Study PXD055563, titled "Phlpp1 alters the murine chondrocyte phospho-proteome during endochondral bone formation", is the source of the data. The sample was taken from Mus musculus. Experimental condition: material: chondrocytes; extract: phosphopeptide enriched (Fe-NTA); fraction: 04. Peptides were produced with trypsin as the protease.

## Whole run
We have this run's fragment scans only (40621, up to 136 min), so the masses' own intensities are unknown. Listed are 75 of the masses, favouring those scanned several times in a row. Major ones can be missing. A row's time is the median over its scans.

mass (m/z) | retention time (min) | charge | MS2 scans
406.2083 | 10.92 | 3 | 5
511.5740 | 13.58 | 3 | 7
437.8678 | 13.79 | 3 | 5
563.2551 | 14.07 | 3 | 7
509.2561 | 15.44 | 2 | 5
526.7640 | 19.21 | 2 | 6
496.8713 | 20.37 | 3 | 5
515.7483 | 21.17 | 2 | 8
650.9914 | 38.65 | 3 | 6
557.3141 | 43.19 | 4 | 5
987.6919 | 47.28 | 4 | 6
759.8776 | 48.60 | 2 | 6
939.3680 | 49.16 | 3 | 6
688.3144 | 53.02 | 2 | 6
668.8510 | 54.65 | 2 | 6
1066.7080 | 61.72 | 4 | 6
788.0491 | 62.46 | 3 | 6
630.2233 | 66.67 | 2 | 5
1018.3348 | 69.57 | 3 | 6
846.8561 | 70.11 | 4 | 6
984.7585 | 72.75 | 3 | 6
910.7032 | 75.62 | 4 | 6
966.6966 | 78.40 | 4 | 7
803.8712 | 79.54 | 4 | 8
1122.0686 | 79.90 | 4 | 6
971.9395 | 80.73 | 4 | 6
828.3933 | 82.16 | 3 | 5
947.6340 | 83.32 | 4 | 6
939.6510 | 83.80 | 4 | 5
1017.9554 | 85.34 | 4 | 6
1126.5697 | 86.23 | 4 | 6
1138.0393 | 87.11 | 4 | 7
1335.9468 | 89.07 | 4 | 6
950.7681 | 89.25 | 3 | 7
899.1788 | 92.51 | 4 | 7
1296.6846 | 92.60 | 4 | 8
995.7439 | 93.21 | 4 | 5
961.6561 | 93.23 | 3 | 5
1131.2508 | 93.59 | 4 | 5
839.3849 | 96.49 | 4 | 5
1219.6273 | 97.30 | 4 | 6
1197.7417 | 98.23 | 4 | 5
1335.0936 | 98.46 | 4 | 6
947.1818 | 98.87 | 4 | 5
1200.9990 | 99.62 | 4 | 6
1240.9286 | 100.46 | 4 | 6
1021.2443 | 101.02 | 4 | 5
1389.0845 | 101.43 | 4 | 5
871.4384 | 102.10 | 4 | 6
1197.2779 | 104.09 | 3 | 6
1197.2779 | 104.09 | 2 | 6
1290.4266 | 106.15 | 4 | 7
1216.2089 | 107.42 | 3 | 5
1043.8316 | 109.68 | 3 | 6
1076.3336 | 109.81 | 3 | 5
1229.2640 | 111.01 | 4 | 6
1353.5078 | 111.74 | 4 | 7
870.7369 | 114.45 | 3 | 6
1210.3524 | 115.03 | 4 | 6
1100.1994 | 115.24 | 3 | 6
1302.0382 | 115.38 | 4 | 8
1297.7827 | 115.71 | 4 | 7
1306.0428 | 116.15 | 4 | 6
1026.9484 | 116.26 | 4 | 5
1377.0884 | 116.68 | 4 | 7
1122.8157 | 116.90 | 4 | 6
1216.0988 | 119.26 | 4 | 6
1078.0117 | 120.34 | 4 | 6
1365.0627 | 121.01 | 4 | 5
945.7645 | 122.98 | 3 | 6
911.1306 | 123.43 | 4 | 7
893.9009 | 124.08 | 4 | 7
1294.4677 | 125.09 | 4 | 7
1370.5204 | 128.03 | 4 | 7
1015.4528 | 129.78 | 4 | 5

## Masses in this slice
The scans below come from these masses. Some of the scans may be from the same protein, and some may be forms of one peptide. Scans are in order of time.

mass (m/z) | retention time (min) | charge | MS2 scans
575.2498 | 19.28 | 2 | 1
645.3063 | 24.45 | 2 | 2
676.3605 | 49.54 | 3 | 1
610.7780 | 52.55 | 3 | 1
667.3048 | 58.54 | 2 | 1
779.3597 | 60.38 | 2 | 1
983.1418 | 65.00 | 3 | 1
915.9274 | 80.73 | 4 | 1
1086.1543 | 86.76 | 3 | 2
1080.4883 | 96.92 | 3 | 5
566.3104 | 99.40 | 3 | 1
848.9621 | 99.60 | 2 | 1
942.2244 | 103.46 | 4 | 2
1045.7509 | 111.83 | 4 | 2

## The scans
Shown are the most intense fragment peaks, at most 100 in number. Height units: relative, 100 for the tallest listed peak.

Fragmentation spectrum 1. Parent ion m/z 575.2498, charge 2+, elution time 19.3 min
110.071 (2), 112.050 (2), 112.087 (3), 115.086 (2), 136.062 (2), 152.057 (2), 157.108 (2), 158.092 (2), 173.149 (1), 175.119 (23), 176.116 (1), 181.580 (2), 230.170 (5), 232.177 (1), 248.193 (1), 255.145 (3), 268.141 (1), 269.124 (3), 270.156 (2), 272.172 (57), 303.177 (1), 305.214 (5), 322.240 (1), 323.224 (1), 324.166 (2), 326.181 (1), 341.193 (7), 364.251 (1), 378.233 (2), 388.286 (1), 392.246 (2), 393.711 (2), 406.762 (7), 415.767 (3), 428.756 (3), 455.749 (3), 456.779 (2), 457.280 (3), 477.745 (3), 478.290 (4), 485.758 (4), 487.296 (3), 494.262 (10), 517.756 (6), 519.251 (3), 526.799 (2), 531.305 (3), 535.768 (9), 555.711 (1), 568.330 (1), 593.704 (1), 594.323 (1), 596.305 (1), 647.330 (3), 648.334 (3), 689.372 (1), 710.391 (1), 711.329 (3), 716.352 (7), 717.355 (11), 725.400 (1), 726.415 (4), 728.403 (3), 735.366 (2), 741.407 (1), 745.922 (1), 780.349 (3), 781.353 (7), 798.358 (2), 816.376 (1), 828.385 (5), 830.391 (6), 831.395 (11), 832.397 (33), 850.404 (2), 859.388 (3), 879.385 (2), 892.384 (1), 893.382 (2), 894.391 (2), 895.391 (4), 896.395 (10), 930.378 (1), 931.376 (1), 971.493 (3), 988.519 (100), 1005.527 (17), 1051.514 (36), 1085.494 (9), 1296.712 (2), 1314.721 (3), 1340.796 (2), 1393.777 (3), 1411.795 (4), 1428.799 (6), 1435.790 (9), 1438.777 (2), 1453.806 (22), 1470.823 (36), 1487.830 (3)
Fragment assignments: 175.119 [y(1) +R], 272.172 [y(2) +P], 392.246 [b(1) +(+304.21)-S], 596.305 [b(3) +GM(+15.99)], 711.329 [b(4) +D], 157.108 [y(1)-H2O], 158.092 [y(1)-NH3], 255.145 [y(2)-NH3], 341.193 [y(3)-H3PO4], 647.330 [b(4)-CH4SO], 780.349 [b(5)-H3PO4], 364.251 [a(1)], 112.087 [R-NH3 immonium], 305.214 [whole tag]
First choice: (+304.21)-SGM(+15.99)DS(+79.97)PR, near certain, 99%
Source protein: WAS/WASL-interacting protein family member 1 (Wipf1, Q8K1I7)

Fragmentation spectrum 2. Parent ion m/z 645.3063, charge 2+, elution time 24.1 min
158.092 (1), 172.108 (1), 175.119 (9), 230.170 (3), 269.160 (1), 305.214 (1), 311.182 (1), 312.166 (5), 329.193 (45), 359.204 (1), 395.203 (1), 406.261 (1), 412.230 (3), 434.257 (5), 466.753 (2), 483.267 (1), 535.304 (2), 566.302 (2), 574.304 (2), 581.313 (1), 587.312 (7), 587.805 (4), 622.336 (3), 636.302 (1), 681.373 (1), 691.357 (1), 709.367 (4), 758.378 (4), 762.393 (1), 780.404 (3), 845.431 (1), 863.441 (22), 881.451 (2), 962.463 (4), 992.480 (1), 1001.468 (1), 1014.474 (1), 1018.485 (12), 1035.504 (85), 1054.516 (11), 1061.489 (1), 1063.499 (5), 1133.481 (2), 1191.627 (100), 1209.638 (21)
Fragment assignments: 175.119 [y(1) +R], 329.193 [y(3) +PG], 434.257 [b(1) +(+304.21)-E], 535.304 [b(2) +T], 622.336 [b(3) +S], 709.367 [b(4) +S], 780.404 [b(5) +A], 158.092 [y(1)-NH3], 311.182 [y(3)-H2O], 312.166 [y(3)-NH3], 412.230 [y(4)-H3PO4], 483.267 [y(5)-H3PO4], 758.378 [y(8)-H3PO4], 691.357 [b(4)-H2O], 762.393 [b(5)-H2O], 863.441 [b(6)-H3PO4], 406.261 [a(1)], 681.373 [a(4)], 636.302 [precursor-H2O 2+], 305.214 [whole tag]
First choice: (+304.21)-ETSSAT(+79.97)PGR, near certain, 99%
Source protein: AF4/FMR2 family member 4 (Aff4, Q9ESC8)

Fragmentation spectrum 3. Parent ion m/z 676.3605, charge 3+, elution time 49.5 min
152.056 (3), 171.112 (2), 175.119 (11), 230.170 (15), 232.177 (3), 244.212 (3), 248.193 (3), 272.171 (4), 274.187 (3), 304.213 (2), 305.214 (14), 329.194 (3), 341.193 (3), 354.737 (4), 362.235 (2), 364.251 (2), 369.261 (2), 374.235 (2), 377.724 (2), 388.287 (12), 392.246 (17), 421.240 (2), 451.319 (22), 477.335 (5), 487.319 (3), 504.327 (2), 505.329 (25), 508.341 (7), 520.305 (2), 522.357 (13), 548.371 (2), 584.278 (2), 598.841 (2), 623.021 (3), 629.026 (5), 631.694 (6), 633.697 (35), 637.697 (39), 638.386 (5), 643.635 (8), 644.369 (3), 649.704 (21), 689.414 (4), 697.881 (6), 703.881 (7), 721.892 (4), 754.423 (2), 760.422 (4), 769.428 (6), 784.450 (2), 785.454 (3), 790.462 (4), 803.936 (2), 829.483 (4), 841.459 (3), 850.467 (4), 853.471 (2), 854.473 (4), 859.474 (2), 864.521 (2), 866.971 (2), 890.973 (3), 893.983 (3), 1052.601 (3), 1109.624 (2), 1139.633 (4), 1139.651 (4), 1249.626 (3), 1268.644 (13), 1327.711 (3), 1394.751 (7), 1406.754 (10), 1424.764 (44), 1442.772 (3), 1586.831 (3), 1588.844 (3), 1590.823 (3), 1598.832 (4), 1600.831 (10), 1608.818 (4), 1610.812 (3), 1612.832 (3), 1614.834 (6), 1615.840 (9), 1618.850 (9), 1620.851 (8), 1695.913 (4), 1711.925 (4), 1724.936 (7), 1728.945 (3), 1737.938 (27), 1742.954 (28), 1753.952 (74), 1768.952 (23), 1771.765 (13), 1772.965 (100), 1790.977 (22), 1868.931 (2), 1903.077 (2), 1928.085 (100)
Fragment assignments: 175.119 [y(1) +R], 304.213 [y(2) 2+ +K(+304.21)], 354.737 [y(3) 2+ +T], 392.246 [b(1) +(+304.21)-S], 505.329 [b(2) +L], 689.414 [b(4) +PS], 790.462 [b(5) +T], 864.521 [y(5)-H3PO4], 1052.601 [y(7)-H3PO4], 1139.633 [y(8)-H3PO4], 1327.711 [y(10)-H3PO4], 1424.764 [y(11)-H3PO4], 769.428 [y(12)-H3PO4 2+], 487.319 [b(2)-H2O], 364.251 [a(1)], 477.335 [a(2)], 305.214 [whole tag]
First choice: (+304.21)-SLPSTSSTSS(+79.97)TK(+304.21)R, long shot, 35% / (+304.21)-SLPSTSSTS(+79.97)STK(+304.21)R, long shot, 30% / (+304.21)-SLPSTSS(+79.97)TSSTK(+304.21)R, long shot, 5% / (+304.21)-SLPSTSST(+79.97)SSTK(+304.21)R, long shot, 5%
The fragments leave the site open.
Source protein: Nuclear factor 1 A-type (Nfia, Q02780), if the peptide is right

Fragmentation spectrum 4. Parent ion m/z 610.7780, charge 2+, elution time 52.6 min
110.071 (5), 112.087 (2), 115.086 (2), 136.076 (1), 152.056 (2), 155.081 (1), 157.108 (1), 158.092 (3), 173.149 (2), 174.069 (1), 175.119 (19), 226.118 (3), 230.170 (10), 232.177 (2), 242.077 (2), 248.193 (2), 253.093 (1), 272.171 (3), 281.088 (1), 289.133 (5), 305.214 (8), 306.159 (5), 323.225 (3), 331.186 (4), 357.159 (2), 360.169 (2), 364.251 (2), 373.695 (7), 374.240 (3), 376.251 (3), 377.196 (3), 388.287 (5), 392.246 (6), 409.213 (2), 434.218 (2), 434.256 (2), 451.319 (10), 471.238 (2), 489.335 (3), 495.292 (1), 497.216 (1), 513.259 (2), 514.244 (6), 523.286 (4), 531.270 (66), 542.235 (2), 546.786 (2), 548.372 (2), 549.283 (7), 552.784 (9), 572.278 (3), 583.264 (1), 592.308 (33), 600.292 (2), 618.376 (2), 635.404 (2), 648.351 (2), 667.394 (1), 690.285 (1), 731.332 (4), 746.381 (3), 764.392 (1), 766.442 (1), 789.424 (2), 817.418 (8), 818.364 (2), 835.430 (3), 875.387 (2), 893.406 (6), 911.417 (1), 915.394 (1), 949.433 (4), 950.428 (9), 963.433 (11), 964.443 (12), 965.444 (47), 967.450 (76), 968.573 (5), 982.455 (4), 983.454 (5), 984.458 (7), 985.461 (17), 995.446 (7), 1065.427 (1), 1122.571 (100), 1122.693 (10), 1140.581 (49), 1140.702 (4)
Fragment assignments: 175.119 [y(1) +R], 306.159 [y(2) +M], 377.196 [y(3) +A], 434.218 [y(4) +G], 531.270 [y(5) +P], 392.246 [b(1) +(+304.21)-S], 523.286 [b(2) +M], 690.285 [b(3) +S(+79.97)], 915.394 [b(6) +PGA], 157.108 [y(1)-H2O], 158.092 [y(1)-NH3], 289.133 [y(2)-NH3], 360.169 [y(3)-NH3], 514.244 [y(5)-NH3], 600.292 [y(6)-H3PO4], 731.332 [y(7)-H3PO4], 592.308 [b(3)-H3PO4], 746.381 [b(5)-H3PO4], 817.418 [b(6)-H3PO4], 364.251 [a(1)], 495.292 [a(2)], 226.118 [PGA internal], 357.159 [PGAM internal], 112.087 [R-NH3 immonium], 305.214 [whole tag]
First choice: (+304.21)-SMS(+79.97)PGAMR, near certain, 99%
Source protein: Nuclear factor 1 A-type (Nfia, Q02780)

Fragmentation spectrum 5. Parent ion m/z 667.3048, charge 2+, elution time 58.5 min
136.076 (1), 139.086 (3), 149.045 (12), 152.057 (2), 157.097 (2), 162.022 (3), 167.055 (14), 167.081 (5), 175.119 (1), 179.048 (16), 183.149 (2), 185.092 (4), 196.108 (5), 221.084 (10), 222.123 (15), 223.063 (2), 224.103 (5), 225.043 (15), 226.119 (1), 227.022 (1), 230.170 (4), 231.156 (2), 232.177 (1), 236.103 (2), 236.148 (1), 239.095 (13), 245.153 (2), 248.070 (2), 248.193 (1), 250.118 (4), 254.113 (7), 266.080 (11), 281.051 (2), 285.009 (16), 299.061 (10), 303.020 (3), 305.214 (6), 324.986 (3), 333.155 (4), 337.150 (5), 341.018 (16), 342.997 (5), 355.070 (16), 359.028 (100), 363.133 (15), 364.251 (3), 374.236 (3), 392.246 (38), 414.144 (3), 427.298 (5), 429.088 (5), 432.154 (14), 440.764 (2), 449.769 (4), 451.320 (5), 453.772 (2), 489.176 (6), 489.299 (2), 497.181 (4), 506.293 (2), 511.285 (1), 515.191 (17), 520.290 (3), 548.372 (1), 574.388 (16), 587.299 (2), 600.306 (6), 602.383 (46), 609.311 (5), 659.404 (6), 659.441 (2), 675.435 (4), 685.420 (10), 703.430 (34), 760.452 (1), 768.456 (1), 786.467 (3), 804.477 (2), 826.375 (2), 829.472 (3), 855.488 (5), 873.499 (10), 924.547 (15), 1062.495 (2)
Fragment assignments: 179.048 [y(1) +C(+57.02)], 266.080 [y(2) +S], 363.133 [y(3) +P], 392.246 [b(1) +(+304.21)-S], 489.299 [b(2) +P], 602.383 [b(3) +I], 703.430 [b(4) +T], 804.477 [b(5) +T], 248.070 [y(2)-H2O], 432.154 [y(4)-H3PO4], 685.420 [b(4)-H2O], 786.467 [b(5)-H2O], 873.499 [b(6)-H3PO4], 364.251 [a(1)], 574.388 [a(3)], 675.435 [a(4)], 305.214 [whole tag]
First choice: (+304.21)-SPITTS(+79.97)PSC(+57.02), near certain, 99%
Source protein: Dual specificity protein phosphatase 1 (Dusp1, P28563) (or a close relative)

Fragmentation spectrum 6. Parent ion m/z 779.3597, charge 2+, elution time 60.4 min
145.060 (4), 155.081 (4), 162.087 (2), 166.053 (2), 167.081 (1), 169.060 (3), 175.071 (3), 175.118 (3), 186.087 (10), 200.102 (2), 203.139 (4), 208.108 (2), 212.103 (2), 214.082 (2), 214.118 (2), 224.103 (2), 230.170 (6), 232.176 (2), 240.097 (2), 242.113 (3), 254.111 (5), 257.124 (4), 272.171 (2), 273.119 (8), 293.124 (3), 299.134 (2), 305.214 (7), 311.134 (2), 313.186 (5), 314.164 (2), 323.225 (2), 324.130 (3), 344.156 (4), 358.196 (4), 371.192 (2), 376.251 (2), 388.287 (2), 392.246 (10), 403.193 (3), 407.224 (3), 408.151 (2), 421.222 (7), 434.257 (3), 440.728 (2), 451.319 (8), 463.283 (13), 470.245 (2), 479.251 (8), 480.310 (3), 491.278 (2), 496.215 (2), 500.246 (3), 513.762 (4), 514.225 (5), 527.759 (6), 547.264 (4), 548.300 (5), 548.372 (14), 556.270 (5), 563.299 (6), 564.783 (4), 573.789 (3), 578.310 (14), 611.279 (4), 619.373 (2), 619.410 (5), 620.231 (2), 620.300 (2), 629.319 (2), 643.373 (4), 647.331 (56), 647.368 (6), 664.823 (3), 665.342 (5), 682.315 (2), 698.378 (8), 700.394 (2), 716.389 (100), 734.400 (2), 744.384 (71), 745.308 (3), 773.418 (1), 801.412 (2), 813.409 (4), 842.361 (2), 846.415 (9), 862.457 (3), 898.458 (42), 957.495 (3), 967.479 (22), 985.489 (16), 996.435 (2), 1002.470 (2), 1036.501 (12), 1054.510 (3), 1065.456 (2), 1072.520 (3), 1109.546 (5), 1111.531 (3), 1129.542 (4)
Fragment assignments: 203.139 [y(2) +AL], 813.409 [y(9)], 392.246 [b(1) +(+304.21)-S], 463.283 [b(2) +A], 578.310 [b(3) +D], 745.308 [b(4) +S(+79.97)], 842.361 [b(5) +P], 996.435 [b(7) +PG], 313.186 [y(3)-H2O], 371.192 [y(4)-NH3], 647.331 [b(4)-H3PO4], 744.384 [b(5)-H3PO4], 898.458 [b(7)-H3PO4], 985.489 [b(8)-H3PO4], 1065.456 [b(8)-H2O], 1072.520 [b(9)-H3PO4], 1129.542 [b(10)-H3PO4], 224.103 [PGS-H2O internal], 242.113 [PGS internal], 257.124 [GQA internal], 273.119 [SGQ internal], 344.156 [SGQA internal], 514.225 [PGSSGQ internal], 305.214 [whole tag]
First choice: (+304.21)-SADS(+79.97)PPGSSGQAL, near certain, 99%
Source protein: Sine oculis-binding protein homolog (Sobp, Q0P5V2)

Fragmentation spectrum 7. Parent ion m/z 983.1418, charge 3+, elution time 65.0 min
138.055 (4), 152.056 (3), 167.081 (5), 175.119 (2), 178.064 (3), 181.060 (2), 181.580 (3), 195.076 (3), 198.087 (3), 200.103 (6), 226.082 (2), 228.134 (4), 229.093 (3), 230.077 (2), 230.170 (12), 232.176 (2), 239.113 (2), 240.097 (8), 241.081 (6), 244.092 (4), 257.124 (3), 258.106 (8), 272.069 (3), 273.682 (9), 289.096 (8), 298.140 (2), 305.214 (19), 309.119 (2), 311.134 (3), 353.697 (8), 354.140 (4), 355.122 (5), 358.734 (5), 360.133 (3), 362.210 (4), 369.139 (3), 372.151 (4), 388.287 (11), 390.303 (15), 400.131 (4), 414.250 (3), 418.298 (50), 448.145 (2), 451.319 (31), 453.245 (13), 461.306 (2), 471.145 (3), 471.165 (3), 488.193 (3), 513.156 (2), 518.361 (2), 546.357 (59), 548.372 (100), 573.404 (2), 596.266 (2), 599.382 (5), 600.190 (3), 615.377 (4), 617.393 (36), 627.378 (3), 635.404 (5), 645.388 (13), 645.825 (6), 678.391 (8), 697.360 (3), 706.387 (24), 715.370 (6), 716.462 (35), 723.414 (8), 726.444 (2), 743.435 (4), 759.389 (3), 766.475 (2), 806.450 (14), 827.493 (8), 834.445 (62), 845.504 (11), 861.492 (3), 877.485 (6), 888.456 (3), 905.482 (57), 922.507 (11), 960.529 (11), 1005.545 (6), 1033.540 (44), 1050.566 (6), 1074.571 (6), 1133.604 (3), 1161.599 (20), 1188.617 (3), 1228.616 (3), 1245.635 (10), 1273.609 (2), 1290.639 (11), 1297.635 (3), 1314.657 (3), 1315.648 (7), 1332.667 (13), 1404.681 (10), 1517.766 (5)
Fragment assignments: 451.319 [y(1) +K(+304.21)], 548.372 [y(2) +P], 715.370 [y(3) +S(+79.97)], 418.298 [b(1) +(+304.21)-I], 546.357 [b(2) +Q], 706.387 [b(3) +C(+57.02)], 834.445 [b(4) +Q], 905.482 [b(5) +A], 1033.540 [b(6) +Q], 1161.599 [b(7) +Q], 1290.639 [b(8) +E], 1404.681 [b(9) +N], 1517.766 [b(10) +L], 617.393 [y(3)-H3PO4], 697.360 [y(3)-H2O], 716.462 [y(4)-H3PO4], 358.734 [y(4)-H3PO4 2+], 845.504 [y(5)-H3PO4], 960.529 [y(6)-H3PO4], 1074.571 [y(7)-H3PO4], 1188.617 [y(8)-H3PO4], 1245.635 [y(9)-H3PO4], 1332.667 [y(10)-H3PO4], 888.456 [b(5)-NH3], 1273.609 [b(8)-NH3], 390.303 [a(1)], 518.361 [a(2)], 678.391 [a(3)], 806.450 [a(4)], 877.485 [a(5)], 1005.545 [a(6)], 1133.604 [a(7)], 200.103 [QA internal], 226.082 [EN-H2O internal], 228.134 [NL internal], 229.093 [NN internal], 230.077 [ND internal], 240.097 [QE-H2O internal], 244.092 [EN internal], 257.124 [QQ internal], 258.106 [QE internal], 289.096 [QC(+57.02) internal], 354.140 [QEN-H2O internal], 360.133 [C(+57.02)QA internal], 372.151 [QEN internal], 488.193 [QC(+57.02)QA internal], 305.214 [whole tag]
First choice: (+304.21)-IQC(+57.02)QAQQENLSGNNDEVS(+79.97)PK(+304.21), near certain, 99%
Source protein: Serine/threonine-protein kinase ATR (Atr, Q9JKK8)

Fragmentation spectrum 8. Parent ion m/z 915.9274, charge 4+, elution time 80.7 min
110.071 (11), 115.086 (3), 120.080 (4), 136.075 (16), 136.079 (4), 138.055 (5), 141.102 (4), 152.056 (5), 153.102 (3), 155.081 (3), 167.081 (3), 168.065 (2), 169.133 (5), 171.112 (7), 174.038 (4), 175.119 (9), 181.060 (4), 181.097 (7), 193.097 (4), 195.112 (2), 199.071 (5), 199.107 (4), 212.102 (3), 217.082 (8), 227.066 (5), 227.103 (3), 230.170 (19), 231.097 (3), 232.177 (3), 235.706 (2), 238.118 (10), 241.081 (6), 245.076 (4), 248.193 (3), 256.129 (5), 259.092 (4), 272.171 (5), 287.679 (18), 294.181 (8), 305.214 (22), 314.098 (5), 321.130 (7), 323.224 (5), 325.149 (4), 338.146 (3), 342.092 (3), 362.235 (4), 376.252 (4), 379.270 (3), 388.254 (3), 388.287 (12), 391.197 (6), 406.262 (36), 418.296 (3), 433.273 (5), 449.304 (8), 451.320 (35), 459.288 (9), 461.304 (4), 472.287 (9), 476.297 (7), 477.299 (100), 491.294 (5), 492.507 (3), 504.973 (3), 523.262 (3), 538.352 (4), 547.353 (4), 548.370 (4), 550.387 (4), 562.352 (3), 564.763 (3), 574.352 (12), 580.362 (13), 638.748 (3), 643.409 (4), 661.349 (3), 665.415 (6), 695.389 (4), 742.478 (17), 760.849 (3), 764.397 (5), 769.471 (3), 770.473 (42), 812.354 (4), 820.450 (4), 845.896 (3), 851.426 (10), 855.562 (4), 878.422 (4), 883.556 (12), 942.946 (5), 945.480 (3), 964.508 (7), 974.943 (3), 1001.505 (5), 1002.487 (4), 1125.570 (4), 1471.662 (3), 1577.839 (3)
Fragment assignments: 451.320 [y(1) +K(+304.21)], 580.362 [y(2) +E], 695.389 [y(3) +D], 945.480 [y(5) +SY], 845.896 [y(11) 2+], 974.943 [y(13) 2+ +EE], 406.262 [b(1) +(+304.21)-T], 477.299 [b(2) +A], 574.352 [b(3) +P], 770.473 [b(5) +PV], 883.556 [b(6) +L], 562.352 [y(2)-H2O], 1125.570 [y(7)-CH4SO], 942.946 [y(13)-CH4SO 2+], 459.288 [b(2)-H2O], 449.304 [a(2)], 742.478 [a(5)], 855.562 [a(6)], 171.112 [PT-CO internal], 181.097 [PT-H2O internal], 195.112 [PP internal], 199.071 [ES-H2O internal], 199.107 [PT internal], 217.082 [ES internal], 227.066 [DE-H2O internal], 231.097 [EE-CO internal], 238.118 [PTG-H2O internal], 241.081 [EE-H2O internal], 245.076 [DE internal], 256.129 [PTG internal], 259.092 [EE internal], 294.181 [PPV internal], 136.075 [Y immonium], 305.214 [whole tag]
First choice: (+304.21)-TAPPVLPTGYDS(+79.97)EEEEESRPM(+15.99)SYDEK(+304.21), long shot, 30% / (+304.21)-TAPPVLPTGY(+79.97)DSEEEEESRPM(+15.99)SYDEK(+304.21), long shot, 30% / (+304.21)-TAPPVLPT(+79.97)GYDSEEEEESRPM(+15.99)SYDEK(+304.21), long shot, 25%
The fragments leave the site open.
Source protein: Bromodomain-containing protein 2 (Brd2, Q7JJ13)

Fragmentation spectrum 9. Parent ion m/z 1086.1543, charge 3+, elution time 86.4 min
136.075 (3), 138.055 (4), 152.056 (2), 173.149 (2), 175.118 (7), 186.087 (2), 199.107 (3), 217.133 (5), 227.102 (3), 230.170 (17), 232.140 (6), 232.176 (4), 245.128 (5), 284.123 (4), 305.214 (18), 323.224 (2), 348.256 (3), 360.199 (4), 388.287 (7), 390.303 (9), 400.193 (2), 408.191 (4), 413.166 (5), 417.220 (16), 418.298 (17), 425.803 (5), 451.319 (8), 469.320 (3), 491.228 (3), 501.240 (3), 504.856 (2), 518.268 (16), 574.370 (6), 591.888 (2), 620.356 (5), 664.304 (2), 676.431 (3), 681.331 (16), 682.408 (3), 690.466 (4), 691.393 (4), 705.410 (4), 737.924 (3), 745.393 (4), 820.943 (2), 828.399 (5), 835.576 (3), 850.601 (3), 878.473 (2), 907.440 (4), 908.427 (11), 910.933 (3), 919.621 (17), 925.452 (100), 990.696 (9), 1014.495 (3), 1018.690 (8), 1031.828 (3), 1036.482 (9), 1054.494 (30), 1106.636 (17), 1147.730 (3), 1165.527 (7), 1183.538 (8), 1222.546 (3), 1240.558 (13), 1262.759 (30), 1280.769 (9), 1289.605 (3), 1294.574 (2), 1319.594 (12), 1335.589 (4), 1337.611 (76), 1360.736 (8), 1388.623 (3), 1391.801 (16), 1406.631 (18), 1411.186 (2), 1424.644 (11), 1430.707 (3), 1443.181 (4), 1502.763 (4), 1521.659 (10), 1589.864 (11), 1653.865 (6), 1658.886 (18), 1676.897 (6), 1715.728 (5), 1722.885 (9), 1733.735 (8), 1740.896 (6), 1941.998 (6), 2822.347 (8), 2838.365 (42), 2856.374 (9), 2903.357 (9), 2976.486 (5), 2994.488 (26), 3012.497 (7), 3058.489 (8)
Fragment assignments: 175.118 [y(1) +R], 232.140 [y(2) +G], 360.199 [y(3) +Q], 417.220 [y(4) +G], 518.268 [y(5) +T], 681.331 [y(6) +Y], 828.399 [y(7) +F], 925.452 [y(8) +P], 1054.494 [y(9) +E], 1183.538 [y(10) +E], 1240.558 [y(11) +G], 1337.611 [y(12) +P], 418.298 [b(1) +(+304.21)-L], 850.601 [b(2) +K(+304.21)], 425.803 [b(2) 2+], 1360.736 [b(6)], 745.393 [b(7) 2+ +E], 400.193 [y(4)-NH3], 501.240 [y(5)-NH3], 664.304 [y(6)-NH3], 907.440 [y(8)-H2O], 908.427 [y(8)-NH3], 1036.482 [y(9)-H2O], 1165.527 [y(10)-H2O], 1222.546 [y(11)-H2O], 1319.594 [y(12)-H2O], 1406.631 [y(13)-H3PO4], 1521.659 [y(14)-H3PO4], 919.621 [b(3)-H3PO4], 1018.690 [b(4)-H3PO4], 1147.730 [b(5)-H3PO4], 574.370 [b(5)-H3PO4 2+], 1262.759 [b(6)-H3PO4], 1391.801 [b(7)-H3PO4], 1653.865 [b(9)-H3PO4], 910.933 [b(10)-H3PO4 2+], 390.303 [a(1)], 186.087 [GQ internal], 199.107 [EP-CO internal], 217.133 [PF-CO internal], 227.102 [EP internal], 245.128 [PF internal], 284.123 [PGE internal], 408.191 [PFY internal], 413.166 [PGEE internal], 136.075 [Y immonium], 305.214 [whole tag]
First choice: (+304.21)-LK(+304.21)S(+79.97)VEDEM(+15.99)DS(+79.97)PGEEPFYTGQGR via the M+1 peak, near certain, 99%
Source protein: Nuclear factor 1 A-type (Nfia, Q02780)

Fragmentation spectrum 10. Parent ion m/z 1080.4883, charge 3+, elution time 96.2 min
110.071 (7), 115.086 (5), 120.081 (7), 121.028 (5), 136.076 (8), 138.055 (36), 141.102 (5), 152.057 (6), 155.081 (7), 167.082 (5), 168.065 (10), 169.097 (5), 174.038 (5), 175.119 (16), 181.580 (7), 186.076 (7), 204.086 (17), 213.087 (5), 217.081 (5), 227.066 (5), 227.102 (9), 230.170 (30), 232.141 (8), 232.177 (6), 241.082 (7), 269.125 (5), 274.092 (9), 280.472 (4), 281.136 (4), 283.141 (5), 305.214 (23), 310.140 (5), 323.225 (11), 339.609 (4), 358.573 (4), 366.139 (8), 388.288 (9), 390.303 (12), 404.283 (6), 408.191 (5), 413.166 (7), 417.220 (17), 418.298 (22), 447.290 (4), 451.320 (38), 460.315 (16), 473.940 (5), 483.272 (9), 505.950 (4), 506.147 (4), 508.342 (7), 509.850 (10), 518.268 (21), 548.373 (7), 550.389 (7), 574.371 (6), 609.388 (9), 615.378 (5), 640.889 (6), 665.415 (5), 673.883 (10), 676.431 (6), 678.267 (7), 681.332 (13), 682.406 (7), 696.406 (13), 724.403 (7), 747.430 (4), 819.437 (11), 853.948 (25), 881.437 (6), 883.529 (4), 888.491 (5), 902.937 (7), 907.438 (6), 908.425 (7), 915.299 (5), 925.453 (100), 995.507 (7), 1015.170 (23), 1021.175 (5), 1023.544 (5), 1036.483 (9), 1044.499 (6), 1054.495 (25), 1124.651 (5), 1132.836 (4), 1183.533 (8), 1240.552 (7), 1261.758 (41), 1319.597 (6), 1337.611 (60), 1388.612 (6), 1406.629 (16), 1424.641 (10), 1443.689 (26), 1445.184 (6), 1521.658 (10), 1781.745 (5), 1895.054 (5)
Fragment assignments: 175.119 [y(1) +R], 232.141 [y(2) +G], 417.220 [y(4) +GQ], 518.268 [y(5) +T], 681.332 [y(6) +Y], 925.453 [y(8) +PF], 1054.495 [y(9) +E], 1183.533 [y(10) +E], 1240.552 [y(11) +G], 1337.611 [y(12) +P], 418.298 [b(1) +(+304.21)-L], 907.438 [y(8)-H2O], 908.425 [y(8)-NH3], 1036.483 [y(9)-H2O], 1319.597 [y(12)-H2O], 1406.629 [y(13)-H3PO4], 1521.658 [y(14)-H3PO4], 1781.745 [y(16)-H3PO4], 460.315 [b(3)-H3PO4 2+], 509.850 [b(4)-H3PO4 2+], 574.371 [b(5)-H3PO4 2+], 696.406 [b(7)-H3PO4 2+], 819.437 [b(9)-H3PO4 2+], 902.937 [b(10)-H3PO4 2+], 1044.499 [b(13)-H3PO4 2+], 390.303 [a(1)], 155.081 [PG internal], 227.102 [EP internal], 408.191 [PFY internal], 413.166 [PGEE internal], 120.081 [F immonium], 136.076 [Y immonium], 305.214 [whole tag]
First choice: (+304.21)-LK(+304.21)S(+79.97)VEDEMDS(+79.97)PGEEPFYTGQGR, near certain, 99%
Source protein: Nuclear factor 1 A-type (Nfia, Q02780)

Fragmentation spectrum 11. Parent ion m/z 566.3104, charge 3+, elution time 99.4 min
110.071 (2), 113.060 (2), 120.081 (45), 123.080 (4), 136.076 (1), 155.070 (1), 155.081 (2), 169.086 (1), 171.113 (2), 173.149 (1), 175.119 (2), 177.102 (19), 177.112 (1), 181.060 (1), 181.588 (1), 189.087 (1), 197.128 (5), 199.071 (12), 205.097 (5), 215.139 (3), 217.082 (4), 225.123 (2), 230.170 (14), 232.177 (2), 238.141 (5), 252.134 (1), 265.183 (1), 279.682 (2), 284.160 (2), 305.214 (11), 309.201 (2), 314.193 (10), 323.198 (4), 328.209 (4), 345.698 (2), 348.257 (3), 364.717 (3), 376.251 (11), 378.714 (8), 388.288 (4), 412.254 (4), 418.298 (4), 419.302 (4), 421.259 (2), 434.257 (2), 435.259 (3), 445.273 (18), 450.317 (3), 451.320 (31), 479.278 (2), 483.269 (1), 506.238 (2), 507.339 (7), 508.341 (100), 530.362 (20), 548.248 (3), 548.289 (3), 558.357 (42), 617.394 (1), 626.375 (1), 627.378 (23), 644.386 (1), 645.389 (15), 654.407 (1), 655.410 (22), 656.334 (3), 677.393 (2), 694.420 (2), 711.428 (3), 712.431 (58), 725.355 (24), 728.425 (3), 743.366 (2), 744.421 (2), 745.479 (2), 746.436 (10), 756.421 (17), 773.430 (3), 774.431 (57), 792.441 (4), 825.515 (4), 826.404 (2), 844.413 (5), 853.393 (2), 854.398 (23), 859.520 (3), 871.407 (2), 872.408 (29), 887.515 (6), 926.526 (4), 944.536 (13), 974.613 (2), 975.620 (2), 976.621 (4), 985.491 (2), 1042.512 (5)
Fragment assignments: 451.320 [y(1) +K(+304.21)], 508.341 [y(2) +G], 655.410 [y(3) +F], 328.209 [y(3) 2+], 712.431 [y(4) +G], 825.515 [y(5) +I], 376.251 [b(1) +(+304.21)-A], 656.334 [b(3) +S(+79.97)L], 743.366 [b(4) +S], 872.408 [b(5) +E], 985.491 [b(6) +I], 1042.512 [b(7) +G], 694.420 [y(4)-H2O], 445.273 [b(2)-H3PO4], 558.357 [b(3)-H3PO4], 645.389 [b(4)-H3PO4], 725.355 [b(4)-H2O], 774.431 [b(5)-H3PO4], 854.398 [b(5)-H2O], 887.515 [b(6)-H3PO4], 944.536 [b(7)-H3PO4], 348.257 [a(1)], 844.413 [a(5)], 171.113 [IG internal], 177.102 [GF-CO internal], 189.087 [SE-CO internal], 199.071 [SE-H2O internal], 205.097 [GF internal], 217.082 [SE internal], 120.081 [F immonium], 305.214 [whole tag]
First choice: (+304.21)-AS(+79.97)LSEIGFGK(+304.21), near certain, 99%
Source protein: Cyclin-dependent kinase 17 (Cdk17, Q8K0D0)

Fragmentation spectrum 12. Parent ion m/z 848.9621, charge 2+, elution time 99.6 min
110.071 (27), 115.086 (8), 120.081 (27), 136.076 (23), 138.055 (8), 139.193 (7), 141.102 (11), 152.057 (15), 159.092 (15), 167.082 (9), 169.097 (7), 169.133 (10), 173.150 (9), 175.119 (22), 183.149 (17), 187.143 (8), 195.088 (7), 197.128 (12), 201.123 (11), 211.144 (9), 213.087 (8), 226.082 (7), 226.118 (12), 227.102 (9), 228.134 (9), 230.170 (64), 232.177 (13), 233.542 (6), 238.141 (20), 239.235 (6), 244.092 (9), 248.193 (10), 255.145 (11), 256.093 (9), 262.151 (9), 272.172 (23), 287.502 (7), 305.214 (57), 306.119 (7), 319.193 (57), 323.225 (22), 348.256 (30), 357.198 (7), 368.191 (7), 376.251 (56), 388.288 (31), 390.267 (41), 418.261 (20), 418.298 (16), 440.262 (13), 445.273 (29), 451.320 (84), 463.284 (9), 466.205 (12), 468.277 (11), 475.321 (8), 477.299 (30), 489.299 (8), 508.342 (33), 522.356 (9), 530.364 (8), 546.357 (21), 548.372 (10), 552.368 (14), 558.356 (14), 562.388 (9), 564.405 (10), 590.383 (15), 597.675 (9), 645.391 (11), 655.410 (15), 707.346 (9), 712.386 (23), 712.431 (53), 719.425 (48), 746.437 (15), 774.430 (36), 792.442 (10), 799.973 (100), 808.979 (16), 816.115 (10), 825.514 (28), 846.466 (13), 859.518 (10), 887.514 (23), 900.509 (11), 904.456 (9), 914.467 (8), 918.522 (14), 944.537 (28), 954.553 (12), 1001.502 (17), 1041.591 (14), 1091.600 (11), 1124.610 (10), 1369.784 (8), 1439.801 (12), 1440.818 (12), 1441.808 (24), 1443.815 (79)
Same neutral mass as scan 11, in a different charge state and at about the same time. The peaks in common include scan 11's b(1), y(1), y(2), y(3), y(4) and y(5).
Fragment assignments: 451.320 [y(1) +K(+304.21)], 508.342 [y(2) +G], 655.410 [y(3) +F], 712.431 [y(4) +G], 825.514 [y(5) +I], 954.553 [y(6) +E], 1041.591 [y(7) +S], 376.251 [b(1) +(+304.21)-A], 445.273 [b(2)-H3PO4], 558.356 [b(3)-H3PO4], 645.391 [b(4)-H3PO4], 774.430 [b(5)-H3PO4], 887.514 [b(6)-H3PO4], 944.537 [b(7)-H3PO4], 1091.600 [b(8)-H3PO4], 348.256 [a(1)], 799.973 [precursor-H3PO4 2+], 120.081 [F immonium], 305.214 [whole tag]
First choice: (+304.21)-AS(+79.97)LSEIGFGK(+304.21), likely, 75% / (+304.21)-ASLS(+79.97)EIGFGK(+304.21), long shot, 20%
The fragments leave the site open.
Source protein: Cyclin-dependent kinase 17 (Cdk17, Q8K0D0)

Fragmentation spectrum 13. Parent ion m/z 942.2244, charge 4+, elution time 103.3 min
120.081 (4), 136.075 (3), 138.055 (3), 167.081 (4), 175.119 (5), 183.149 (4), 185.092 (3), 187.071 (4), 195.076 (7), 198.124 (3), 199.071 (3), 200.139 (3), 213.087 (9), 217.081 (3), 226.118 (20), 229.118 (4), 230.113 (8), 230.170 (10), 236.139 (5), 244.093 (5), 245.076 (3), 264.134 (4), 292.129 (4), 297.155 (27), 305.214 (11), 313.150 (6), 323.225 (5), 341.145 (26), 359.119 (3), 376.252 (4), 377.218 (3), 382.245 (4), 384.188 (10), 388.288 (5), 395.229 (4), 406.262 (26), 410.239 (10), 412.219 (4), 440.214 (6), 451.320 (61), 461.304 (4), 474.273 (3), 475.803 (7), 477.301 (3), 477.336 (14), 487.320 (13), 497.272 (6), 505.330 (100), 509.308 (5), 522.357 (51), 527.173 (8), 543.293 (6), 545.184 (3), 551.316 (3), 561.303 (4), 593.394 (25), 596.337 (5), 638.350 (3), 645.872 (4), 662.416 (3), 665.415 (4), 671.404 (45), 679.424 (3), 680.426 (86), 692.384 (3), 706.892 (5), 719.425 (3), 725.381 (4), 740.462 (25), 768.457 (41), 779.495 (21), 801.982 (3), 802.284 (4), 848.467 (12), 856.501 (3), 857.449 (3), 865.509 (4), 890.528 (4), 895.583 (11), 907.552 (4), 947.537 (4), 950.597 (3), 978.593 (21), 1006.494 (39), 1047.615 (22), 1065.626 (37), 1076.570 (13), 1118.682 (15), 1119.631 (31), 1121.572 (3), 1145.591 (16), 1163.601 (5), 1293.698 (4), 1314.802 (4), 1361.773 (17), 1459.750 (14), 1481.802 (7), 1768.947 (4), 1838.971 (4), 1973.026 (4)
Fragment assignments: 451.320 [y(1) +K(+304.21)], 522.357 [y(2) +A], 593.394 [y(3) +A], 680.426 [y(4) +S], 779.495 [y(5) +V], 907.552 [y(6) +Q], 1119.631 [y(8) +PD], 1293.698 [y(10) +SS], 406.262 [b(1) +(+304.21)-T], 505.330 [b(2) +V], 1076.570 [b(7)], 1163.601 [b(8) +S], 1459.750 [b(11) +PQA], 662.416 [y(4)-H2O], 890.528 [y(6)-NH3], 551.316 [y(8)-H2O 2+], 638.350 [y(10)-H2O 2+], 487.320 [b(2)-H2O], 671.404 [b(4)-H3PO4], 768.457 [b(5)-H3PO4], 865.509 [b(6)-H3PO4], 978.593 [b(7)-H3PO4], 1065.626 [b(8)-H3PO4], 1145.591 [b(8)-H2O], 1361.773 [b(11)-H3PO4], 477.336 [a(2)], 167.081 [SP-H2O internal], 185.092 [SP internal], 187.071 [EG internal], 198.124 [PQ-CO internal], 213.087 [PD internal], 217.081 [DE-CO internal], 226.118 [PQ internal], 229.118 [VE internal], 230.113 [SAA internal], 244.093 [EN internal], 245.076 [DE internal], 297.155 [PQA internal], 313.150 [SPQ internal], 341.145 [PDQ internal], 359.119 [END internal], 384.188 [SPQA internal], 395.229 [PPIS internal], 410.239 [PQAL internal], 440.214 [PDQV internal], 509.308 [PQALV internal], 305.214 [whole tag]
First choice: (+304.21)-TVPS(+79.97)PPISPQALVEGENDEQSSPDQVSAAK(+304.21), near certain, 99%
Source protein: E3 ubiquitin-protein ligase UBR4 (Ubr4, A2AN08)

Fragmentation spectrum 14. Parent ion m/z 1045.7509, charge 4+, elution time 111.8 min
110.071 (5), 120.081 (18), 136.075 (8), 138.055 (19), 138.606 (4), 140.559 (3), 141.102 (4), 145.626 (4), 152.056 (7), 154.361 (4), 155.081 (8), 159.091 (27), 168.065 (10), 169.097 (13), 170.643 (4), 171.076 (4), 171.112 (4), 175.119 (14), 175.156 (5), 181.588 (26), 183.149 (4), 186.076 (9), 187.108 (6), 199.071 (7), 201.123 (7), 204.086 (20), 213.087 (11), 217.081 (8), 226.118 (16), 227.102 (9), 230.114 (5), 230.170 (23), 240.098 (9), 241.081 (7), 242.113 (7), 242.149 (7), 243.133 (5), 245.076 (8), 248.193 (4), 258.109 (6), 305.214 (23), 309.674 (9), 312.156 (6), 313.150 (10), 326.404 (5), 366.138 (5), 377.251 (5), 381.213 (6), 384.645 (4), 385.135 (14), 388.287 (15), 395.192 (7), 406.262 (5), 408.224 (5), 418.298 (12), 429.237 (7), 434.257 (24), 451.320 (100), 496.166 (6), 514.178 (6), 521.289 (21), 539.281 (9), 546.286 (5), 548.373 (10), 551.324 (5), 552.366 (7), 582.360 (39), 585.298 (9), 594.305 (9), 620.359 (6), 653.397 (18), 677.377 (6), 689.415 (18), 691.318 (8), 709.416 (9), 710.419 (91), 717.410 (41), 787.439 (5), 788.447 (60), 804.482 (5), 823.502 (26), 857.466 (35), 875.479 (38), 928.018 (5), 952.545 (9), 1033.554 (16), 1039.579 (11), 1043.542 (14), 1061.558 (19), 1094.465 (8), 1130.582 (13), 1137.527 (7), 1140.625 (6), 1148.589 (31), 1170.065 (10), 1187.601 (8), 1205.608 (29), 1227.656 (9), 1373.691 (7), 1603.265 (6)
Fragment assignments: 451.320 [y(1) +K(+304.21)], 582.360 [y(2) +M], 653.397 [y(3) +A], 710.419 [y(4) +G], 823.502 [y(5) +L], 952.545 [y(6) +E], 1039.579 [y(7) +S], 1140.625 [y(8) +T], 1227.656 [y(9) +S], 434.257 [b(1) +(+304.21)-E], 521.289 [b(2) +S], 717.410 [b(4) +PV], 788.447 [b(5) +A], 875.479 [b(6) +S], 1061.558 [b(7) +W], 1148.589 [b(8) +S], 1205.608 [b(9) +G], 1373.691 [b(11) +PA], 1170.065 [y(20)-H3PO4 2+], 857.466 [b(6)-H2O], 1043.542 [b(7)-H2O], 1130.582 [b(8)-H2O], 1187.601 [b(9)-H2O], 406.262 [a(1)], 689.415 [a(4)], 141.102 [PA-CO internal], 155.081 [GP internal], 169.097 [PA internal], 171.112 [VA internal], 199.071 [ES-H2O internal], 201.123 [SL internal], 213.087 [PD internal], 217.081 [ES internal], 226.118 [GPA internal], 227.102 [EP internal], 230.114 [QE-CO internal], 240.098 [QE-H2O internal], 242.113 [SGP internal], 242.149 [LQ internal], 243.133 [EL internal], 245.076 [DE internal], 258.109 [QE internal], 313.150 [SGPA internal], 385.135 [PDGD internal], 514.178 [PDGDE internal], 539.281 [PALQE internal], 159.091 [W immonium], 305.214 [whole tag]
First choice: (+304.21)-ESPVASWSGPALQEPDGDELS(+79.97)ESSLSTSELGAMK(+304.21), long shot, 35% / (+304.21)-ESPVASWSGPALQEPDGDELSES(+79.97)SLSTSELGAMK(+304.21), long shot, 30% / (+304.21)-ESPVASWSGPALQEPDGDELSESS(+79.97)LSTSELGAMK(+304.21), long shot, 30%
The fragments leave the site open.
Source protein: C2 domain-containing protein 2 (C2cd2, E9Q3C1)

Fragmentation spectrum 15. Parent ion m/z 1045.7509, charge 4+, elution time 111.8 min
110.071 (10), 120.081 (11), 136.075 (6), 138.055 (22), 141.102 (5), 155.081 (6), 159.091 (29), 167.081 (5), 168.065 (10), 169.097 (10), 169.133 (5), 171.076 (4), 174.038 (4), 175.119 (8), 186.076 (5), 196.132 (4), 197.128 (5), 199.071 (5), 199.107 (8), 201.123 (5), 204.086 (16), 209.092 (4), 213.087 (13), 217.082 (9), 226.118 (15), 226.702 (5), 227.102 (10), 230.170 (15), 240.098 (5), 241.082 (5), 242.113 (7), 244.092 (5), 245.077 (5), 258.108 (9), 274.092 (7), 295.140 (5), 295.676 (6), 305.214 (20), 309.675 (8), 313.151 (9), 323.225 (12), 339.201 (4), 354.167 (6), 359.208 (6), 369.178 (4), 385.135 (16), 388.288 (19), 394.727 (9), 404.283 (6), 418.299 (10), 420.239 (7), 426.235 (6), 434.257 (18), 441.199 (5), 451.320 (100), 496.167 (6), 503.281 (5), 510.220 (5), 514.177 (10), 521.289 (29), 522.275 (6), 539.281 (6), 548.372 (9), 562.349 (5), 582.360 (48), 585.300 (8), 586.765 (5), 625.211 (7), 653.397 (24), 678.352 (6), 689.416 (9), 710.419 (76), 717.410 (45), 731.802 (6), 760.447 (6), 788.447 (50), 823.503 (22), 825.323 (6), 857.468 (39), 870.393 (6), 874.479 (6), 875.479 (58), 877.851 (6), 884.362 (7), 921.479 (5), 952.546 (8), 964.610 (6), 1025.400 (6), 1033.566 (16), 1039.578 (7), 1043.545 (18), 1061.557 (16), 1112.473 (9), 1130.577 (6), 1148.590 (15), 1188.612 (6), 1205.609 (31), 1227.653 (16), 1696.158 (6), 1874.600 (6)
Fragment assignments: 451.320 [y(1) +K(+304.21)], 582.360 [y(2) +M], 653.397 [y(3) +A], 710.419 [y(4) +G], 823.503 [y(5) +L], 952.546 [y(6) +E], 1039.578 [y(7) +S], 1227.653 [y(9) +ST], 434.257 [b(1) +(+304.21)-E], 521.289 [b(2) +S], 717.410 [b(4) +PV], 788.447 [b(5) +A], 875.479 [b(6) +S], 1061.557 [b(7) +W], 1148.590 [b(8) +S], 1205.609 [b(9) +G], 503.281 [b(2)-H2O], 857.468 [b(6)-H2O], 1043.545 [b(7)-H2O], 1130.577 [b(8)-H2O], 689.416 [a(4)], 760.447 [a(5)], 1033.566 [a(7)], 141.102 [PA-CO internal], 155.081 [GP internal], 169.097 [PA internal], 169.133 [PV-CO internal], 197.128 [PV internal], 199.071 [ES-H2O internal], 199.107 [EP-CO internal], 201.123 [SL internal], 209.092 [EP-H2O internal], 213.087 [PD internal], 217.082 [ES internal], 226.118 [GPA internal], 227.102 [EP internal], 240.098 [QE-H2O internal], 242.113 [SGP internal], 245.077 [DE internal], 258.108 [QE internal], 313.151 [SGPA internal], 339.201 [GPAL internal], 385.135 [PDGD internal], 514.177 [PDGDE internal], 539.281 [PALQE internal], 159.091 [W immonium], 305.214 [whole tag]
First choice: (+304.21)-ESPVASWSGPALQEPDGDELS(+79.97)ESSLSTSELGAMK(+304.21), long shot, 30% / (+304.21)-ESPVASWSGPALQEPDGDELSES(+79.97)SLSTSELGAMK(+304.21), long shot, 30% / (+304.21)-ESPVASWSGPALQEPDGDELSESS(+79.97)LSTSELGAMK(+304.21), long shot, 25%
The fragments leave the site open.
Source protein: C2 domain-containing protein 2 (C2cd2, E9Q3C1)

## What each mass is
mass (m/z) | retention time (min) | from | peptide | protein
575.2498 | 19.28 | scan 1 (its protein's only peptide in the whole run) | (+304.21)-SGM(+15.99)DS(+79.97)PR | Wipf1 (rests on one peptide)
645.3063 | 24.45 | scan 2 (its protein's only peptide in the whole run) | (+304.21)-ETSSAT(+79.97)PGR | Aff4 (rests on one peptide)
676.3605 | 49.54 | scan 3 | (+304.21)-SLPSTSSTSS(+79.97)TK(+304.21)R (only a guess) | Nfia, if the peptide is right
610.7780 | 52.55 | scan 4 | (+304.21)-SMS(+79.97)PGAMR | Nfia
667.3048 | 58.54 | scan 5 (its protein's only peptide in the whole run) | (+304.21)-SPITTS(+79.97)PSC(+57.02) | Dusp1 (or a close relative) (rests on one peptide)
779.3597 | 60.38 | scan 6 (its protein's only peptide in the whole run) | (+304.21)-SADS(+79.97)PPGSSGQAL | Sobp (rests on one peptide)
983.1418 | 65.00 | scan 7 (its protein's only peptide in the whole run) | (+304.21)-IQC(+57.02)QAQQENLSGNNDEVS(+79.97)PK(+304.21) | Atr (rests on one peptide)
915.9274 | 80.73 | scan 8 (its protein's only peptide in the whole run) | (+304.21)-TAPPVLPTGYDS(+79.97)EEEEESRPM(+15.99)SYDEK(+304.21) (site uncertain) | Brd2 (rests on one peptide)
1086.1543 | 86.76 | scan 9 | (+304.21)-LK(+304.21)S(+79.97)VEDEM(+15.99)DS(+79.97)PGEEPFYTGQGR via the M+1 peak | Nfia
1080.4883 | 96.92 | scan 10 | (+304.21)-LK(+304.21)S(+79.97)VEDEMDS(+79.97)PGEEPFYTGQGR | Nfia
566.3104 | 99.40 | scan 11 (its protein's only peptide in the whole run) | (+304.21)-AS(+79.97)LSEIGFGK(+304.21) | Cdk17 (rests on one peptide)
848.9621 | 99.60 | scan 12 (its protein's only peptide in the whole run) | (+304.21)-AS(+79.97)LSEIGFGK(+304.21) (site uncertain) | Cdk17 (rests on one peptide)
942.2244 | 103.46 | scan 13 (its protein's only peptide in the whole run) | (+304.21)-TVPS(+79.97)PPISPQALVEGENDEQSSPDQVSAAK(+304.21) | Ubr4 (rests on one peptide)
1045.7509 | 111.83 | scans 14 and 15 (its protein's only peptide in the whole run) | (+304.21)-ESPVASWSGPALQEPDGDELS(+79.97)ESSLSTSELGAMK(+304.21) (site uncertain) | C2cd2 (rests on one peptide)

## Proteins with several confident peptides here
- Scans 4, 9 and 10: 2 peptides of Nuclear factor 1 A-type (Nfia, Q02780). These scans cover residues 279-286 and 301-322 of its 532 residues. Scan 3 may belong here too.